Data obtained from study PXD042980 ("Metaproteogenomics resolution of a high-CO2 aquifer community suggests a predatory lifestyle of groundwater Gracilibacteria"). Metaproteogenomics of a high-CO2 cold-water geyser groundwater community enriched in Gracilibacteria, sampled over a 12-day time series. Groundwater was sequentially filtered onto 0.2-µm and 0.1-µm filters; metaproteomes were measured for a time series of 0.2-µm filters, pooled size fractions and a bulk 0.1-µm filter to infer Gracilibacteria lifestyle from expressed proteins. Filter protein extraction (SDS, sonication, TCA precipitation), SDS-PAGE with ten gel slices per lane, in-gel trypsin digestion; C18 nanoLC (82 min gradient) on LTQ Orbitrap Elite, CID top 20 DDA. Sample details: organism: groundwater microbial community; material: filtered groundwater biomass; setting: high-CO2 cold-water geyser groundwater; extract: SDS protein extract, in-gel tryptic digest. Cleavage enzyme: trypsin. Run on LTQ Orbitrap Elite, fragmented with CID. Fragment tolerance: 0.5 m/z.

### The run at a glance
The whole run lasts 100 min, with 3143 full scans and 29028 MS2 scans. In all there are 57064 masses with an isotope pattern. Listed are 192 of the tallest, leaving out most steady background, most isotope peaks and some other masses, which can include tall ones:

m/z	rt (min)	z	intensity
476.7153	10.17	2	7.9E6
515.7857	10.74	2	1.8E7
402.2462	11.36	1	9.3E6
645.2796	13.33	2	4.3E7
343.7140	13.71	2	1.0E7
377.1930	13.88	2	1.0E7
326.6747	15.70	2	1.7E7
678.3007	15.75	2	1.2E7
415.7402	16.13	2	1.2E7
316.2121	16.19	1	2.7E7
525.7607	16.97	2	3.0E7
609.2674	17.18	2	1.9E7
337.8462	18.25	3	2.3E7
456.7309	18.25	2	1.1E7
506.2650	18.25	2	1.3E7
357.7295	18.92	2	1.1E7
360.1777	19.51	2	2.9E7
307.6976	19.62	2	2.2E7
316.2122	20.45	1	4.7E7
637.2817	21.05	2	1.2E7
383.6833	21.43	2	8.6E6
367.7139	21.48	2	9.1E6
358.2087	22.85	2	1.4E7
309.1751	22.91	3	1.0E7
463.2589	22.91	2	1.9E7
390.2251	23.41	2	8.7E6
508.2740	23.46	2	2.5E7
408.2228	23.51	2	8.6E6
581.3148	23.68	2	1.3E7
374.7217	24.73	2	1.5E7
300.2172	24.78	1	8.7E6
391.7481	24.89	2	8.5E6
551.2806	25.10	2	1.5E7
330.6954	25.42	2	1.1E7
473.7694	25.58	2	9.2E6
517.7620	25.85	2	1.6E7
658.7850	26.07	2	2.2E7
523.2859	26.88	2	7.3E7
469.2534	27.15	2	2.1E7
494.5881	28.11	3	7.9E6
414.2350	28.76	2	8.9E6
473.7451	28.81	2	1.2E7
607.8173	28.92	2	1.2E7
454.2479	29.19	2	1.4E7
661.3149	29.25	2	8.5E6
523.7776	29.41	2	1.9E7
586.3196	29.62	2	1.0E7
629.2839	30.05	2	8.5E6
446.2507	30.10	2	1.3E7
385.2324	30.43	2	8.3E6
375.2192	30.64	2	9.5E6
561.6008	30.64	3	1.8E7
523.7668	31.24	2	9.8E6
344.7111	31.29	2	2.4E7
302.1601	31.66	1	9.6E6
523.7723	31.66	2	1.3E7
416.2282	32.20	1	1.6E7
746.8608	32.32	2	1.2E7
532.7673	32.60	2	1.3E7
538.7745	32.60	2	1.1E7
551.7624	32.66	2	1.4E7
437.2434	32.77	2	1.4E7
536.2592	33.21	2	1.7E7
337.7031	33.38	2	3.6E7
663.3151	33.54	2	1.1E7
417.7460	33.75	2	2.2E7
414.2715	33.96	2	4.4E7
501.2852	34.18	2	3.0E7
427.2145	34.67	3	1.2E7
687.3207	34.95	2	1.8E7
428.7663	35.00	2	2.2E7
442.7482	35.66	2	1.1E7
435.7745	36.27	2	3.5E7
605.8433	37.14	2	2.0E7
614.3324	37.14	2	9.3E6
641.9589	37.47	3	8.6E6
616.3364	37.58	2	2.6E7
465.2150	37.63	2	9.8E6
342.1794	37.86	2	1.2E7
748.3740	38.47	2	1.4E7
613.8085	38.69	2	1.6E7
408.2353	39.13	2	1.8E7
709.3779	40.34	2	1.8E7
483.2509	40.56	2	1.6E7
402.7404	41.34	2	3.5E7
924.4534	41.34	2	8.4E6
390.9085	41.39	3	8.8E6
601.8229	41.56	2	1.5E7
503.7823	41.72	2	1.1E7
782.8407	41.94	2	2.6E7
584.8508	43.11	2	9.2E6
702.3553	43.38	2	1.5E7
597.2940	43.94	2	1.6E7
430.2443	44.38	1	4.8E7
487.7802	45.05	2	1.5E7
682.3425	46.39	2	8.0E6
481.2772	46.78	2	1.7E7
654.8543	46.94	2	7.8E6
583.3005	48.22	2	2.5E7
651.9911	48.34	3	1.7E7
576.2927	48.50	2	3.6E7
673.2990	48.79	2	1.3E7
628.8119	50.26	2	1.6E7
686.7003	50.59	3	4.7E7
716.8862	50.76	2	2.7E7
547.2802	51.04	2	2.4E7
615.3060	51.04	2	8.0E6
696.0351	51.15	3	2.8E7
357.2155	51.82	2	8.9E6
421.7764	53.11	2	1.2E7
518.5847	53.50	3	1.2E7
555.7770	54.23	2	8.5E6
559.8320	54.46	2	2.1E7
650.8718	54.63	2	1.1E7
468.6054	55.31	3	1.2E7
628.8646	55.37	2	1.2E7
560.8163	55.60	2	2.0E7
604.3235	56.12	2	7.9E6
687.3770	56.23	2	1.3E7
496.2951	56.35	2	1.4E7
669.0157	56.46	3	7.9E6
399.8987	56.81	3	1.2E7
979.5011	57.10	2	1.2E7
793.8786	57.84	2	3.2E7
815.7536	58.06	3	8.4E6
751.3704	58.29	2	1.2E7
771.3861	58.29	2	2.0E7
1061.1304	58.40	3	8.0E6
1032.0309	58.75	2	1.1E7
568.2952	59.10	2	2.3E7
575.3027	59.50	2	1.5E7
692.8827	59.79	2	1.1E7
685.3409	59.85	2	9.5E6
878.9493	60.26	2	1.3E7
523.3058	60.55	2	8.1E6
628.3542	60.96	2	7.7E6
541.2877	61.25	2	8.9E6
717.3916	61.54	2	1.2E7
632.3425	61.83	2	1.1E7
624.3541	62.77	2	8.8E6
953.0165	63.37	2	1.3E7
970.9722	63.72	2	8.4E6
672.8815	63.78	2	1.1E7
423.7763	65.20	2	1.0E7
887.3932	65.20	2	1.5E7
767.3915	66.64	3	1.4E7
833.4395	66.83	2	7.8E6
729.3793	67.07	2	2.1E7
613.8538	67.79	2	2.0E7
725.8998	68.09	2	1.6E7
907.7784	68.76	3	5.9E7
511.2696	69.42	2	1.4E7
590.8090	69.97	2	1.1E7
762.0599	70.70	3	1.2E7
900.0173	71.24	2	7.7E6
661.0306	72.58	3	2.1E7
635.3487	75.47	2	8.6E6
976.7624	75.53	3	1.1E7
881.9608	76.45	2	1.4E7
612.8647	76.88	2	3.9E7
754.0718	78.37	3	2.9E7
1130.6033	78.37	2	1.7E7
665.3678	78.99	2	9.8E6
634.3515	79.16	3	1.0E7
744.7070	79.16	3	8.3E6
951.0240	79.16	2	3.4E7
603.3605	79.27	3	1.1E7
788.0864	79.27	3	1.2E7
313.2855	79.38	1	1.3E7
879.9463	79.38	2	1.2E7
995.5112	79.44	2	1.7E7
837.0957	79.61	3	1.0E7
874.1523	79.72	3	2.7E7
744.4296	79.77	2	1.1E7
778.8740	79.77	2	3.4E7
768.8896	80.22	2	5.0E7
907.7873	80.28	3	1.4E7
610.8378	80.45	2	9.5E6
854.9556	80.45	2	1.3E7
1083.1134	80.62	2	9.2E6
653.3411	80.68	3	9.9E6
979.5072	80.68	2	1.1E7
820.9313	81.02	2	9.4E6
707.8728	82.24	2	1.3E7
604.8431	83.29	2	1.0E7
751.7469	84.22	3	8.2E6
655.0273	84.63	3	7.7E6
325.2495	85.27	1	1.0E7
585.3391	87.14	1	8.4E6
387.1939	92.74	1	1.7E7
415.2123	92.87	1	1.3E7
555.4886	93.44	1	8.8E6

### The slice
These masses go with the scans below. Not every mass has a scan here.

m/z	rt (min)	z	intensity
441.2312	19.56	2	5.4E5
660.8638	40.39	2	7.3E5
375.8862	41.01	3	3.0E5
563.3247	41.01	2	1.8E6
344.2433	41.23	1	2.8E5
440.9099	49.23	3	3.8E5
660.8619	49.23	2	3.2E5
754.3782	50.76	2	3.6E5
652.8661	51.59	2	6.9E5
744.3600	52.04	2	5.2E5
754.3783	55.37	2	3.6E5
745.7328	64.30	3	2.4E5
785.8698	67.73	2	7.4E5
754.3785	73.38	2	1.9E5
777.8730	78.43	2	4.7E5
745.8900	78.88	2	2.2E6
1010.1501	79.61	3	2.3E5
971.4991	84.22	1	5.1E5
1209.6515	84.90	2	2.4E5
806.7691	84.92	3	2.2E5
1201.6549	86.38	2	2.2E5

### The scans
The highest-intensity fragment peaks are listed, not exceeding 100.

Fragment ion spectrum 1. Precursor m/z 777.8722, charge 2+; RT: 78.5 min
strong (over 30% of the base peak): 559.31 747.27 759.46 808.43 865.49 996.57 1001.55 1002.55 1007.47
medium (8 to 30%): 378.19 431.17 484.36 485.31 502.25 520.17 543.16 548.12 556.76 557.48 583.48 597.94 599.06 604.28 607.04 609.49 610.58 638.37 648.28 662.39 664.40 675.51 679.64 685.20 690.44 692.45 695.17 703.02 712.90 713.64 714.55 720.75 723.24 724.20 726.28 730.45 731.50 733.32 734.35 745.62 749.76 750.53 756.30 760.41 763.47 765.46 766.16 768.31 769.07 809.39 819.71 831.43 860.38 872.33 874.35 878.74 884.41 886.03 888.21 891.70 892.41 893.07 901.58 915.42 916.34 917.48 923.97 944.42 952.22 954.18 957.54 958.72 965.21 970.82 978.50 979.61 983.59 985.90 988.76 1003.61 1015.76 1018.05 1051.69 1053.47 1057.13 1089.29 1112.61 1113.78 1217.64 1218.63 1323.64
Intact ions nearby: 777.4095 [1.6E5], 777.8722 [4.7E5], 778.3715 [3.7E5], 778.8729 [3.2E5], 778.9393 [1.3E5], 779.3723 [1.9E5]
Possible identities:
1. DFDAVFLGMGAQAGR	0.99
Fragment annotation: 747.27 y_8; 1007.47 y_10; 559.31 y_6; 808.43 b_7; 865.49 b_8; 996.57 b_9; 690.44 y_7; 860.38 y_9; 548.12 b_5; 695.17 b_6; 1053.47 b_10; 431.17 y_4 or b_4-H2O; 502.25 y_5; 520.17 a_5; 978.50 b_9-H2O; 809.39 b_7 13C; 378.19 b_3; 1323.64 b_13

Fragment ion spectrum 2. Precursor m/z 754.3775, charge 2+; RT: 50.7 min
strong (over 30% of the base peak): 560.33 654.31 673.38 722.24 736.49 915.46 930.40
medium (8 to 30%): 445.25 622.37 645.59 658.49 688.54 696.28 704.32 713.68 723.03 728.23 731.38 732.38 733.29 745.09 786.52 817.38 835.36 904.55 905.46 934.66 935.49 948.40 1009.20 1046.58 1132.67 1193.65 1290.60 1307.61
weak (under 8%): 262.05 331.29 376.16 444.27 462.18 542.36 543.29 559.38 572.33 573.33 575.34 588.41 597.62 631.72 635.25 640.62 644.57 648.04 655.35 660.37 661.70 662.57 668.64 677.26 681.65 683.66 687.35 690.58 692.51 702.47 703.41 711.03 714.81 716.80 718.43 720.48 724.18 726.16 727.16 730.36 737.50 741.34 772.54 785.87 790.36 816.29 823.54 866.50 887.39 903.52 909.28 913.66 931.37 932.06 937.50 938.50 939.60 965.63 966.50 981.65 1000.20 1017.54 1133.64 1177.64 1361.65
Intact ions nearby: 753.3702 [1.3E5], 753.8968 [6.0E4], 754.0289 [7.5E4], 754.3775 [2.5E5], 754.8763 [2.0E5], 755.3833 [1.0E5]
Possible identities:
1. TVNM(ox)MELIN(deam)NIAK	0.50
2. TVNM(ox)MELINN(deam)IAK	0.50
Fragment annotation (best match): 560.33 y_5; 654.31 y_11++; 673.38 y_6; 915.46 y_8; 722.24 b_6; 930.40 b_8-H2O; 1046.58 y_9; 786.52 y_7; 948.40 b_8; 1307.61 y_11; 817.38 b_7-H2O; 445.25 y_4; 704.32 b_6-H2O or y_12++; 1193.65 y_10; 835.36 b_7; 1290.60 b_11; 1361.65 b_12; 543.29 y_5-NH3; 462.18 b_4; 331.29 y_3; 444.27 b_4-H2O; 1177.64 b_10; 542.36 y_5-H2O

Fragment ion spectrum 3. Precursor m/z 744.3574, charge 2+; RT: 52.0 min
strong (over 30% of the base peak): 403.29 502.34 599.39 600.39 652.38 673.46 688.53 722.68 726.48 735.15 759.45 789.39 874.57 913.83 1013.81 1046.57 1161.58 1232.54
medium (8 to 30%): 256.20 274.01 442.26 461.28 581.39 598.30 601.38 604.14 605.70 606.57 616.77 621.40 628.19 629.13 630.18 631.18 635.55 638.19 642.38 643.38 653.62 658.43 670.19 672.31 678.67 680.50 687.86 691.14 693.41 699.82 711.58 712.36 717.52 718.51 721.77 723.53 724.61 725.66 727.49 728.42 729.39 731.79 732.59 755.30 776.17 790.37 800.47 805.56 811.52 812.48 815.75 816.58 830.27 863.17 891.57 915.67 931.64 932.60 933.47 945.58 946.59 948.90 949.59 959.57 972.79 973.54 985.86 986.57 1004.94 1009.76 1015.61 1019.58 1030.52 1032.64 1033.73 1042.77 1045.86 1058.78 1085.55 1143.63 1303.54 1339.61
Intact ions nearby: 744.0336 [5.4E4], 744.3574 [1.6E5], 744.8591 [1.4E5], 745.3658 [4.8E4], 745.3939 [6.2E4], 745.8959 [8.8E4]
Possible identities:
1. IAAADN(deam)GDAWVEVR	0.98
Fragment annotation: 1161.58 y_10; 1046.57 y_9; 735.15 prec-H2O++; 502.34 y_4; 688.53 y_5; 652.38 y_12++; 759.45 y_6; 1232.54 y_11; 403.29 y_3; 874.57 y_7; 1303.54 y_12; 581.39 y_10++; 931.64 y_8; 729.39 b_8; 687.86 y_13++; 986.57 b_10; 442.26 b_5; 1085.55 b_11; 256.20 b_3; 800.47 b_9

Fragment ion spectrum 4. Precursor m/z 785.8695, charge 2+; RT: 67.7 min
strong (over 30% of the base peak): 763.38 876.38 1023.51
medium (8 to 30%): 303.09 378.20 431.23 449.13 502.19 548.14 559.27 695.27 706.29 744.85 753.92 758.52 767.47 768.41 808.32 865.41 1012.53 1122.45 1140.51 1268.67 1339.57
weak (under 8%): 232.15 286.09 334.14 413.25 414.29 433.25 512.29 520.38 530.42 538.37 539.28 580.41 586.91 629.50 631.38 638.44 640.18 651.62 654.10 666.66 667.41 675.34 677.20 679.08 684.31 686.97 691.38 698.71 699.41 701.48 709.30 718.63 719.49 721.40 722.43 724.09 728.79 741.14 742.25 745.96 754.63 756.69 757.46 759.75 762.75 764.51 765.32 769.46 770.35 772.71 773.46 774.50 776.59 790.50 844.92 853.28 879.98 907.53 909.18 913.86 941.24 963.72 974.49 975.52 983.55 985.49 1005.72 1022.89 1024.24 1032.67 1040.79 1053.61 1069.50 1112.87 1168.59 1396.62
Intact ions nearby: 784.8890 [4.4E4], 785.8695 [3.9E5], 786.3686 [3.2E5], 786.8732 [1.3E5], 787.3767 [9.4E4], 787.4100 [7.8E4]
Relative to scan 1, the neutral mass is about 15.99 Da heavier. The peaks in common include that scan's b_3, b_5, b_6, b_7, b_8, y_5 and y_6. Shifted by that mass: scan 1's b_9 to 1012.53, b_10 to 1069.50, b_13 to 1339.57, y_7 to 706.29, y_8 to 763.38.
Possible identities:
1. DFDAVFLGM(ox)GAQAGR	0.99
Fragment annotation: 763.38 y_8; 1023.51 y_10; 876.38 y_9; 548.14 b_5; 559.27 y_6; 808.32 b_7; 1339.57 b_13; 695.27 b_6; 706.29 y_7; 431.23 y_4; 1122.45 y_11 or b_11-H2O; 1268.67 b_12; 449.13 b_4; 1140.51 b_11; 1012.53 b_9; 865.41 b_8; 378.20 b_3; 502.19 y_5; 303.09 y_3; 1069.50 b_10; 677.20 b_6-H2O; 1396.62 b_14; 232.15 y_2; 764.51 y_8 13C; 286.09 y_3-NH3; 413.25 y_4-H2O

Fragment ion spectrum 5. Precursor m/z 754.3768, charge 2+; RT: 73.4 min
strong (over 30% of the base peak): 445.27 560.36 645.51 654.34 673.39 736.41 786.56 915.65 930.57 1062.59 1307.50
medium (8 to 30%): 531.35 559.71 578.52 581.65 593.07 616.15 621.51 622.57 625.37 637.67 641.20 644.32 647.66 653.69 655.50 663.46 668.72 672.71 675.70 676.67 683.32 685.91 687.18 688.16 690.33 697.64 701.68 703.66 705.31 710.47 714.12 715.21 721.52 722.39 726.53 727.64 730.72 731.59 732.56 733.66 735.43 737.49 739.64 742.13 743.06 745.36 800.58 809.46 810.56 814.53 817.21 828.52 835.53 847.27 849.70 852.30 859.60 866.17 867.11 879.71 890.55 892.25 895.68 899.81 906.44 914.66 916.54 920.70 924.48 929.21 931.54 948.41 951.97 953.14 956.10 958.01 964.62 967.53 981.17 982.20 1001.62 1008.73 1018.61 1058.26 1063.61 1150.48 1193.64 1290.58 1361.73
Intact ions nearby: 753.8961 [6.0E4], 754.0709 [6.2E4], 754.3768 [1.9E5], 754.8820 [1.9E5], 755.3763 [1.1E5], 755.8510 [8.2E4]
Possible identities:
1. TVNMM(ox)ELIN(deam)NIAK	0.95
Fragment annotation: 654.34 y_11++; 560.36 y_5; 673.39 y_6; 1062.59 y_9; 445.27 y_4; 1307.50 y_11; 915.65 y_8; 786.56 y_7; 930.57 b_8-H2O; 722.39 b_6; 1193.64 y_10; 745.36 prec-H2O++; 1290.58 b_11; 835.53 b_7; 705.31 b_6-NH3; 948.41 b_8; 1361.73 b_12; 916.54 y_8 13C; 931.54 b_8-H2O 13C

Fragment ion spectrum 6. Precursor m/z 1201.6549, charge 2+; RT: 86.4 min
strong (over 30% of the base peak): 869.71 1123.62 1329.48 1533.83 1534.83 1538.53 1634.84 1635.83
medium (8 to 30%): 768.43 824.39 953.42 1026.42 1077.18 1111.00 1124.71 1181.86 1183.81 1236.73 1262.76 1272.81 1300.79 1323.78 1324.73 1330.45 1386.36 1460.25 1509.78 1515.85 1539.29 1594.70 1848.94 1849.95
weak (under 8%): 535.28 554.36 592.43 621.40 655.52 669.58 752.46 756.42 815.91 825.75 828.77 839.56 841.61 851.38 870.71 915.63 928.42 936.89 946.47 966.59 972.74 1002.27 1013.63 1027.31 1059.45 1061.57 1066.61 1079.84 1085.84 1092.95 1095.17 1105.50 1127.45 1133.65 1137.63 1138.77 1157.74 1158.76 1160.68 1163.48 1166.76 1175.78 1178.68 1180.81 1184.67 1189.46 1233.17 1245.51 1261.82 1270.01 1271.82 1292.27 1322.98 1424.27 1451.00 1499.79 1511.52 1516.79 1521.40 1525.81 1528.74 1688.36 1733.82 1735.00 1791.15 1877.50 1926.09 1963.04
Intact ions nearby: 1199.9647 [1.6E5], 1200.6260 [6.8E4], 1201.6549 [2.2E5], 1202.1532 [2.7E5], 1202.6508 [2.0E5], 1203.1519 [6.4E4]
Possible identities:
1. DVLLLDVTPLSLGIETMGGVMTK	0.99
Fragment annotation: 1533.83 y_15; 1534.83 y_15 13C; 1634.84 y_16; 1123.62 y_11; 1635.83 y_16 13C; 869.71 b_8; 1848.94 y_18; 953.42 y_9; 1323.78 y_13; 1124.71 y_11 13C; 768.43 b_7; 1324.73 y_13 13C; 1849.95 y_18 13C; 1236.73 y_12; 1515.85 y_15-H2O; 1262.76 b_12-NH3; 824.39 y_8; 1261.82 b_12-H2O; 592.43 y_6; 535.28 y_5; 1066.61 y_10; 870.71 b_8 13C; 1061.57 b_10-H2O; 1105.50 y_11-H2O; 554.36 b_5; 1166.76 b_11; 841.61 a_8; 966.59 b_9

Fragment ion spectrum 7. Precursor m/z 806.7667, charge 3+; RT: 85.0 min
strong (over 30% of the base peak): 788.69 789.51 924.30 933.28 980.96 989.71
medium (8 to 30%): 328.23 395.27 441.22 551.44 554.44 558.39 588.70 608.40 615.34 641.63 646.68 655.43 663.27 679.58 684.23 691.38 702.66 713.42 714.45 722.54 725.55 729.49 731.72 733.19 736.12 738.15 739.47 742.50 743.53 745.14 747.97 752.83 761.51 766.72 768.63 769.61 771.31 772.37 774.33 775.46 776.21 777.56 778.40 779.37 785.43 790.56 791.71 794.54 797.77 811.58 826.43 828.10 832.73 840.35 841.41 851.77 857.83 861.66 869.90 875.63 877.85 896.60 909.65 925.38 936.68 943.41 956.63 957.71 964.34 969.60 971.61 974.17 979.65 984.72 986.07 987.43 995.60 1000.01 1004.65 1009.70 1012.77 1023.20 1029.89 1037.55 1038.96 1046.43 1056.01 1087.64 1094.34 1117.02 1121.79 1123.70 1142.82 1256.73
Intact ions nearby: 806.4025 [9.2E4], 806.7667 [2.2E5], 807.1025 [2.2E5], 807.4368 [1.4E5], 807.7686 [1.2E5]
Compared with scan 6, the neutral mass is about 15.98 Da heavier. Recurring here: that scan's b_5 and b_7. Moved by the same mass: scan 6's y_5 to 551.44, y_6 to 608.40, y_9 to 969.60.
Possible identities:
1. DVLLLDVTPLSLGIETMGGVM(ox)TK	0.98
Fragment annotation: 989.71 y_19++; 933.28 y_18++; 924.30 y_18-H2O++; 608.40 y_6; 775.46 y_15++; 1046.43 y_20++; 395.27 y_3; 1012.77 b_20++; 554.44 b_5; 875.63 y_17++; 328.23 b_3; 768.63 b_7; 551.44 y_5; 969.60 y_9; 441.22 b_4; 725.55 b_14++; 739.47 y_7

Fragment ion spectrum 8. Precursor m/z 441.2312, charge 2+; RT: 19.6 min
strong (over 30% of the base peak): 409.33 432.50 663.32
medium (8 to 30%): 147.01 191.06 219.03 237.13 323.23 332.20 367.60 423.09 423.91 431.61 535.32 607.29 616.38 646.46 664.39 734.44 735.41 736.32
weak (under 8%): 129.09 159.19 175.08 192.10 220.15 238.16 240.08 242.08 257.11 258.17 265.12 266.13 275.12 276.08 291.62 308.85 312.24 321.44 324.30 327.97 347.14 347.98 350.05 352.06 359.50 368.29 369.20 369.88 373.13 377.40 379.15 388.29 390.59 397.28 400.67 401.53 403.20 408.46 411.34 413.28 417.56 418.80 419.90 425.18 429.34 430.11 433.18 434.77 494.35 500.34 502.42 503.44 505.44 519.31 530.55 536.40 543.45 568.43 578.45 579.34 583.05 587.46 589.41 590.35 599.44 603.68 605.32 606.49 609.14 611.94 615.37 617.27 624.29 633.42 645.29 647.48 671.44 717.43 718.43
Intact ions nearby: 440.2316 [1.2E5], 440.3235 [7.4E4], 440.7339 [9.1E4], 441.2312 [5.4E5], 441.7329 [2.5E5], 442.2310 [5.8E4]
Possible identities:
1. FAQM(ox)LQK	0.99
Fragment annotation: 663.32 y_5; 432.50 prec-H2O++; 735.41 b_6; 332.20 y_5++; 734.44 y_6; 219.03 b_2; 535.32 y_4; 191.06 a_2; 736.32 b_6 13C; 607.29 b_5; 664.39 y_5 13C; 147.01 y_1; 258.17 y_2-NH3; 388.29 y_3; 275.12 y_2; 718.43 b_6-NH3; 347.14 b_3; 129.09 y_1-H2O; 590.35 b_5-NH3; 536.40 y_4 13C

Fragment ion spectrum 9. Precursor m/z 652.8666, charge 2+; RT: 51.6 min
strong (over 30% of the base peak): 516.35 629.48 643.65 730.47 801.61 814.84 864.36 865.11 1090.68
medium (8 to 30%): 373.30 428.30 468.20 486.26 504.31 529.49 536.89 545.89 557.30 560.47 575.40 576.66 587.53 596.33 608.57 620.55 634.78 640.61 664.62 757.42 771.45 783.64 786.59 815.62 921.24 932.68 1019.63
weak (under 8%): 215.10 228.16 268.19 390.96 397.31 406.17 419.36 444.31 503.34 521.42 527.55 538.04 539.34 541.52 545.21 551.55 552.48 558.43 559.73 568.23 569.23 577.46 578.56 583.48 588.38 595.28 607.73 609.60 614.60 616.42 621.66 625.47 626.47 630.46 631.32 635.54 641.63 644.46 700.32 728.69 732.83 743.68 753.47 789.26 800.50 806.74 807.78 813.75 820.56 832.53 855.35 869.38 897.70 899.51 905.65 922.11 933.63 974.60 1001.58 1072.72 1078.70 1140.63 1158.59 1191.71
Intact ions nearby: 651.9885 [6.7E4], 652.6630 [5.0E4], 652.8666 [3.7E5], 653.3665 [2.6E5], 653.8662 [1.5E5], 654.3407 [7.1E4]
Possible identities:
1. ITASMATINAALK	0.99
Fragment annotation: 801.61 y_8; 643.65 prec-H2O++; 730.47 y_7; 1090.68 y_11; 629.48 y_6; 516.35 y_5; 932.68 y_9; 1019.63 y_10; 486.26 b_5-H2O; 536.89 y_11-H2O++; 504.31 b_5; 587.53 y_12-H2O++; 783.64 y_8-H2O; 557.30 b_6-H2O; 596.33 y_12++; 545.89 y_11++; 373.30 b_4; 575.40 b_6; 771.45 b_8-H2O; 268.19 b_3-H2O; 1158.59 b_12; 630.46 y_6 13C; 1140.63 b_12-H2O; 1072.72 y_11-H2O; 558.43 b_6-H2O 13C; 1191.71 y_12; 1001.58 y_10-H2O; 933.63 y_9 13C; 974.60 b_10

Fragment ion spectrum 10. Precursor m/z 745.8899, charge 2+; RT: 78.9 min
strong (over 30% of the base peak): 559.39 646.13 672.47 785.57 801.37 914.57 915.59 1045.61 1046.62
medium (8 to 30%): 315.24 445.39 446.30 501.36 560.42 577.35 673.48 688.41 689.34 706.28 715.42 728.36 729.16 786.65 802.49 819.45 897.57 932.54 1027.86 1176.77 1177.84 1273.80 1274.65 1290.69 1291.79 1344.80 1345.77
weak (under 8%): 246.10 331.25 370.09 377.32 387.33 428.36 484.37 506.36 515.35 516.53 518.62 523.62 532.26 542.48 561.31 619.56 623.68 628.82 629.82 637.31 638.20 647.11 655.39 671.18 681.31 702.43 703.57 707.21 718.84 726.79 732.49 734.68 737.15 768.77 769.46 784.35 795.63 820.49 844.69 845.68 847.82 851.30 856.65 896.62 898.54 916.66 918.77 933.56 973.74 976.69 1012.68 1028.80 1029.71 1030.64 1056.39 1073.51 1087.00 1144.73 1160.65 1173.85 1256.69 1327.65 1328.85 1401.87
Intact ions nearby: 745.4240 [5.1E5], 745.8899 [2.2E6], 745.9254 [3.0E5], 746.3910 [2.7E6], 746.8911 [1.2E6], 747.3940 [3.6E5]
Compared with scan 5, this peptide measures about 16.97 Da lighter. Shared peaks include that scan's y_4. Shifted by that mass: scan 5's b_11 to 1273.80, b_12 to 1344.80, y_9 to 1045.61, y_10 to 1176.77, y_11 to 1290.69.
Possible identities:
1. TVNMMELINNIAK	0.99
Fragment annotation: 914.57 y_8; 559.39 y_5; 672.47 y_6; 915.59 y_8 13C; 1045.61 y_9; 785.57 y_7; 646.13 y_11++; 801.37 b_7-H2O; 1290.69 y_11; 445.39 y_4; 1273.80 b_11; 1291.79 y_11 13C; 673.48 y_6 13C; 786.65 y_7 13C; 560.42 y_5 13C; 706.28 b_6; 819.45 b_7; 802.49 b_7-H2O 13C; 446.30 b_4; 688.41 b_6-H2O; 1176.77 y_10; 932.54 b_8; 897.57 y_8-NH3; 315.24 b_3; 577.35 b_5; 1274.65 b_11 13C; 1344.80 b_12; 1177.84 y_10 13C; 1256.69 b_11-NH3; 933.56 b_8 13C; 707.21 b_6 13C; 820.49 b_7 13C; 331.25 y_3; 1327.65 b_12-NH3; 898.54 y_8-NH3 13C; 896.62 y_8-H2O; 1160.65 b_10

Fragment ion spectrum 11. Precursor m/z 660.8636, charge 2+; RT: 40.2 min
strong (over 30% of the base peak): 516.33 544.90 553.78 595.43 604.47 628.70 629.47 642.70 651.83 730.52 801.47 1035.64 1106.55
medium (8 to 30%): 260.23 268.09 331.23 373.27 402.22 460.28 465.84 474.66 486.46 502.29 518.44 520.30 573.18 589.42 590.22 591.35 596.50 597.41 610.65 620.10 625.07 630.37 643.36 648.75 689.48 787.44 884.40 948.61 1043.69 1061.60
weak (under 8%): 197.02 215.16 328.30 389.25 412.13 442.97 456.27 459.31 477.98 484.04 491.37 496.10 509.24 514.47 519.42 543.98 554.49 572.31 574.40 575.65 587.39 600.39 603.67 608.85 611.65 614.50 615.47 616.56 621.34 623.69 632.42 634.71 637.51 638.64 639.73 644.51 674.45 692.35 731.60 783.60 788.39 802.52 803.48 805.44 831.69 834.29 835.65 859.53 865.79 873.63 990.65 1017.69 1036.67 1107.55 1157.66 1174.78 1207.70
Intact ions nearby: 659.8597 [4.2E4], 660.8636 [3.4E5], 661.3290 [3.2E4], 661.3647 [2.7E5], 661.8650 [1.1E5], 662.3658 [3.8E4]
Compared with scan 9, the neutral mass is about 15.99 Da heavier. The peaks in common include scan 9's b_4, y_5, y_6, y_7 and y_8. Moved by the same mass: that scan's b_5 to 520.30, b_6 to 591.35, b_10 to 990.65, b_12 to 1174.78, y_9 to 948.61.
Possible identities:
1. ITASM(ox)ATINAALK	0.99
Fragment annotation: 801.47 y_8; 651.83 prec-H2O++; 730.52 y_7; 1106.55 y_11; 1035.64 y_10; 553.78 y_11++; 516.33 y_5; 629.47 y_6; 604.47 y_12++; 948.61 y_9; 787.44 b_8-H2O; 268.09 b_3-H2O; 1061.60 b_11; 260.23 y_2; 591.35 b_6; 518.44 y_10++; 331.23 y_3; 402.22 y_4; 465.84 y_9-H2O++; 520.30 b_5; 373.27 b_4; 502.29 b_5-H2O; 630.37 y_6 13C; 674.45 b_7-H2O; 802.52 y_8 13C; 783.60 y_8-H2O; 788.39 b_8-H2O 13C; 1036.67 y_10 13C; 692.35 b_7; 731.60 y_7 13C; 1174.78 b_12; 805.44 b_8; 990.65 b_10; 1107.55 y_11 13C; 215.16 b_2; 1157.66 b_12-NH3; 1017.69 y_10-H2O; 1207.70 y_12

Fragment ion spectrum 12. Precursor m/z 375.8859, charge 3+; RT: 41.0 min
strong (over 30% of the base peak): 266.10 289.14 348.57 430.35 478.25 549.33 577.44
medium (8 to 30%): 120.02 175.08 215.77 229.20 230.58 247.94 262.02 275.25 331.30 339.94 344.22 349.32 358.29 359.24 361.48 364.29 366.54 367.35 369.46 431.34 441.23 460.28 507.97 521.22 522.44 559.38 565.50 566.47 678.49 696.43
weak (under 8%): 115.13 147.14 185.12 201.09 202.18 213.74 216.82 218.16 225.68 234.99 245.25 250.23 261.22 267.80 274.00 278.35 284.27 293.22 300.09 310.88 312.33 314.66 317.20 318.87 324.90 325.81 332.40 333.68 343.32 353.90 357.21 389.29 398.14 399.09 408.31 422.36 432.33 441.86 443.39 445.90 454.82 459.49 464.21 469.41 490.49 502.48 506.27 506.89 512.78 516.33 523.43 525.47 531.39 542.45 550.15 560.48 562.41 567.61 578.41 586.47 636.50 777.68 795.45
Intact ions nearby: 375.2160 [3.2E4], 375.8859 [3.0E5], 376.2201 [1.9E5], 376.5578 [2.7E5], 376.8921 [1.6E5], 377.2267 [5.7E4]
Possible identities:
1. RGYTAFVLAK	0.99
Fragment annotation: 549.33 b_5; 577.44 y_5; 289.14 y_5++; 430.35 y_4; 478.25 b_4; 348.57 b_6++; 331.30 y_3; 460.28 b_4-H2O; 696.43 b_6; 275.25 b_5++; 339.94 b_6-H2O++; 431.34 y_4 13C; 120.02 imm(F); 215.77 y_4++; 218.16 y_2; 147.14 y_1; 578.41 y_5 13C; 795.45 b_7; 550.15 b_5 13C

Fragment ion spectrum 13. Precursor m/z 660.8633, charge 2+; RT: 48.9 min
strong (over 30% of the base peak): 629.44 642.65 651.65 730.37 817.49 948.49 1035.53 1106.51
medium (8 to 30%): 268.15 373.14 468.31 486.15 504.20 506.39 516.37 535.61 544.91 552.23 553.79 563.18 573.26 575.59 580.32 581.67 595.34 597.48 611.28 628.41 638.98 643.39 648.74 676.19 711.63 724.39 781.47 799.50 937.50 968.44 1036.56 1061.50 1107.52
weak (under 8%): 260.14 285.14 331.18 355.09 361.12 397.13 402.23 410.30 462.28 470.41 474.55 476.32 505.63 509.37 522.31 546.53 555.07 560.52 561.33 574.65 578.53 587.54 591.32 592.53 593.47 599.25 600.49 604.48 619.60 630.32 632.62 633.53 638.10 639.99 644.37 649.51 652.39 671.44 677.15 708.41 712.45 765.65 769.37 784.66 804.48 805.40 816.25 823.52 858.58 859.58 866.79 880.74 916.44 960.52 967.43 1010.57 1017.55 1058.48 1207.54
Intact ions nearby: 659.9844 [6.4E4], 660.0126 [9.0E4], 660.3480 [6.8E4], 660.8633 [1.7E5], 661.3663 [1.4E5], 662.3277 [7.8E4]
Same precursor as scan 11, but 9 min later. The peaks in common include that scan's y_5, y_6, y_7, y_9, y_10, y_11, y_11++ and y_12.
Possible identities:
1. ITASM(ox)ATINAALK	0.99
Fragment annotation: 651.65 prec-H2O++; 1106.51 y_11; 629.44 y_6; 1035.53 y_10; 730.37 y_7; 948.49 y_9; 516.37 y_5; 544.91 y_11-H2O++; 373.14 b_4; 1036.56 y_10 13C; 553.79 y_11++; 1107.52 y_11 13C; 573.26 b_6-H2O; 268.15 b_3-H2O; 1061.50 b_11; 805.40 b_8; 402.23 y_4; 1017.55 y_10-H2O; 355.09 b_4-H2O; 1207.54 y_12; 260.14 y_2; 591.32 b_6; 630.32 y_6 13C; 331.18 y_3

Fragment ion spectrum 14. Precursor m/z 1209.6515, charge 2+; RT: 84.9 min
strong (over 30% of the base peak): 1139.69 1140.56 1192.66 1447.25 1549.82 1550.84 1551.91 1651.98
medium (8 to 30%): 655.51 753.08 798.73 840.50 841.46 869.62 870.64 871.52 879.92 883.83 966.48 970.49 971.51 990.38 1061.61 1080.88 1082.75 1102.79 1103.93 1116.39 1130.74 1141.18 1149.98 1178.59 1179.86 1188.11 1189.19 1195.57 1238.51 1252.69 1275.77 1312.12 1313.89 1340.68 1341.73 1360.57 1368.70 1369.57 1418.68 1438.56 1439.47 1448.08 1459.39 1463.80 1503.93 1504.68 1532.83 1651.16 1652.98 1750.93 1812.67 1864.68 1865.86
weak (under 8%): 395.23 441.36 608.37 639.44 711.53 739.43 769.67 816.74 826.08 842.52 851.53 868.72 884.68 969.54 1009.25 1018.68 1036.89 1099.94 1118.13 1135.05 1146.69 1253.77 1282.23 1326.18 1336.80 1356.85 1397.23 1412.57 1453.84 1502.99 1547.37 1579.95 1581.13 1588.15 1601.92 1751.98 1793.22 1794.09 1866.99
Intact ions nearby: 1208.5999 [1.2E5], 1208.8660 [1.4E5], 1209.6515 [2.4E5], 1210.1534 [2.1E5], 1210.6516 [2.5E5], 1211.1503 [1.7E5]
The same neutral mass as scan 7, in a different charge state and at about the same time. Recurring here: scan 7's b_4, y_3, y_6, y_7 and y_9.
Possible identities:
1. DVLLLDVTPLSLGIETMGGVM(ox)TK	0.95
Fragment annotation: 1549.82 y_15; 1139.69 y_11; 1651.16 y_16; 869.62 b_8; 1532.83 y_15-NH3; 841.46 a_8; 1252.69 y_12; 870.64 b_8 13C; 1082.75 y_10; 966.48 b_9; 840.50 y_8; 1102.79 y_21++; 1061.61 b_10-H2O; 1253.77 y_12 13C; 851.53 b_8-H2O; 1336.80 b_13; 441.36 b_4; 608.37 y_6; 826.08 y_16++; 395.23 y_3; 1794.09 b_17-H2O 13C; 1793.22 b_17-H2O; 969.54 y_9; 739.43 y_7

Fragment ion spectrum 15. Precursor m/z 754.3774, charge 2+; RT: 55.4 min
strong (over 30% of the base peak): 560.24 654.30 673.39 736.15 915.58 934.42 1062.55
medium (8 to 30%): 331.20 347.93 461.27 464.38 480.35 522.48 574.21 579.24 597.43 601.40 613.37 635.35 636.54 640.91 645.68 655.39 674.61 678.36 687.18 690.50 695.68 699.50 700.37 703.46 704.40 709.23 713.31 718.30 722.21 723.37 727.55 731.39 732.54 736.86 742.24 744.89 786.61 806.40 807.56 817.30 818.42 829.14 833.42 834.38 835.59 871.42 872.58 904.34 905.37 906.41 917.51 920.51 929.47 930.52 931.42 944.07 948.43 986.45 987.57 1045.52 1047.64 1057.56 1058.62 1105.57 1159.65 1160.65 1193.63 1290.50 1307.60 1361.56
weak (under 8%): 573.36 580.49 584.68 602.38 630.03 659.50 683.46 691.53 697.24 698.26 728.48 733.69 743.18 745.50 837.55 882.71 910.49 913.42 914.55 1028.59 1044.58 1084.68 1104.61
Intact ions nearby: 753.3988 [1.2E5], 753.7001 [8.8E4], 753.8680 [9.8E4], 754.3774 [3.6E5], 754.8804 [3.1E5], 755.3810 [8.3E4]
Same precursor as scan 5, but 18 min earlier. A modification may sit on another residue here, which would move the fragments between the two sites. The peaks in common include scan 5's y_5, y_6, y_7, y_8, y_9, y_10, y_11 and y_11++.
Possible identities:
1. TVNMM(ox)ELINN(deam)IAK	0.60
2. TVNMM(ox)ELIN(deam)NIAK	0.35
3. TVNM(ox)MELINN(deam)IAK	0.05
Fragment annotation (best match): 560.24 y_5; 673.39 y_6; 654.30 y_11++; 1062.55 y_9; 915.58 y_8; 930.52 b_8-H2O; 722.21 b_6; 1307.60 y_11; 786.61 y_7; 817.30 b_7-H2O; 948.43 b_8; 723.37 b_6 13C; 1361.56 b_12; 1193.63 y_10; 597.43 y_10++; 331.20 y_3; 818.42 b_7-H2O 13C; 1045.52 b_9-NH3 or y_9-NH3; 745.50 prec-H2O++

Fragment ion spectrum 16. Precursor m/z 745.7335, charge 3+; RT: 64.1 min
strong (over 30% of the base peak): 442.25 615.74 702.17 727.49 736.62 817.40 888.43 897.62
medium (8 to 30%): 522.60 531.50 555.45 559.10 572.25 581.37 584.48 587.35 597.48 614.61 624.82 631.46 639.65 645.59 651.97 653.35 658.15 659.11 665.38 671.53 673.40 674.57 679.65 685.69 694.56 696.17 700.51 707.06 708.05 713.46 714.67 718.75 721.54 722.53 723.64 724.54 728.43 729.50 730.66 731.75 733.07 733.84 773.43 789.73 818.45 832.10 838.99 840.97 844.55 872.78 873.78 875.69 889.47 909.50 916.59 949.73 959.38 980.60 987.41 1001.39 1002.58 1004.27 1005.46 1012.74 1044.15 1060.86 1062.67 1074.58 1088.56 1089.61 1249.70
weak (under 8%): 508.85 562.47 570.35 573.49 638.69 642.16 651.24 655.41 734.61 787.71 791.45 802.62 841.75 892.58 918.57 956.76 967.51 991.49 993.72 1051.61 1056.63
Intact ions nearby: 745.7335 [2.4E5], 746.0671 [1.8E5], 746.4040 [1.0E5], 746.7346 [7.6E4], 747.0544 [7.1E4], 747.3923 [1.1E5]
Possible identities:
1. SVHEPLQTGLVSVDAM(ox)IPIGR	0.99
Fragment annotation: 888.43 y_8; 442.25 y_4; 897.62 b_17++; 615.74 b_12-H2O++; 773.43 y_7; 1002.58 b_19++; 1074.58 y_10 or y_20++; 624.82 b_12++; 555.45 y_5; 889.47 y_8 13C; 840.97 b_16++; 581.37 b_11++; 587.35 y_11++; 956.76 y_18++; 1056.63 y_10-H2O; 791.45 b_7

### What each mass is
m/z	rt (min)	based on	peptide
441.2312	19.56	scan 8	FAQM(ox)LQK
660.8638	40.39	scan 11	ITASM(ox)ATINAALK
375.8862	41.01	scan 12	RGYTAFVLAK
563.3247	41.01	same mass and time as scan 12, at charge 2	RGYTAFVLAK
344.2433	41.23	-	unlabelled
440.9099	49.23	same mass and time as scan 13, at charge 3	ITASM(ox)ATINAALK
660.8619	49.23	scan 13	ITASM(ox)ATINAALK
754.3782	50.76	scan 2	TVNM(ox)MELIN(deam)NIAK (site uncertain)
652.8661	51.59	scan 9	ITASMATINAALK
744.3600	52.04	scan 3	IAAADN(deam)GDAWVEVR
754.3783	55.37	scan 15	TVNMM(ox)ELINN(deam)IAK (site uncertain)
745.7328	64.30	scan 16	SVHEPLQTGLVSVDAM(ox)IPIGR
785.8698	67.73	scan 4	DFDAVFLGM(ox)GAQAGR
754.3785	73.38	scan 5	TVNMM(ox)ELIN(deam)NIAK
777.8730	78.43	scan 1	DFDAVFLGMGAQAGR
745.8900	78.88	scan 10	TVNMMELINNIAK
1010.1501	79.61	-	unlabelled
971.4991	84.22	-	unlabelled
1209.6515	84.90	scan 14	DVLLLDVTPLSLGIETMGGVM(ox)TK
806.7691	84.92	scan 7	DVLLLDVTPLSLGIETMGGVM(ox)TK
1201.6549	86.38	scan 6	DVLLLDVTPLSLGIETMGGVMTK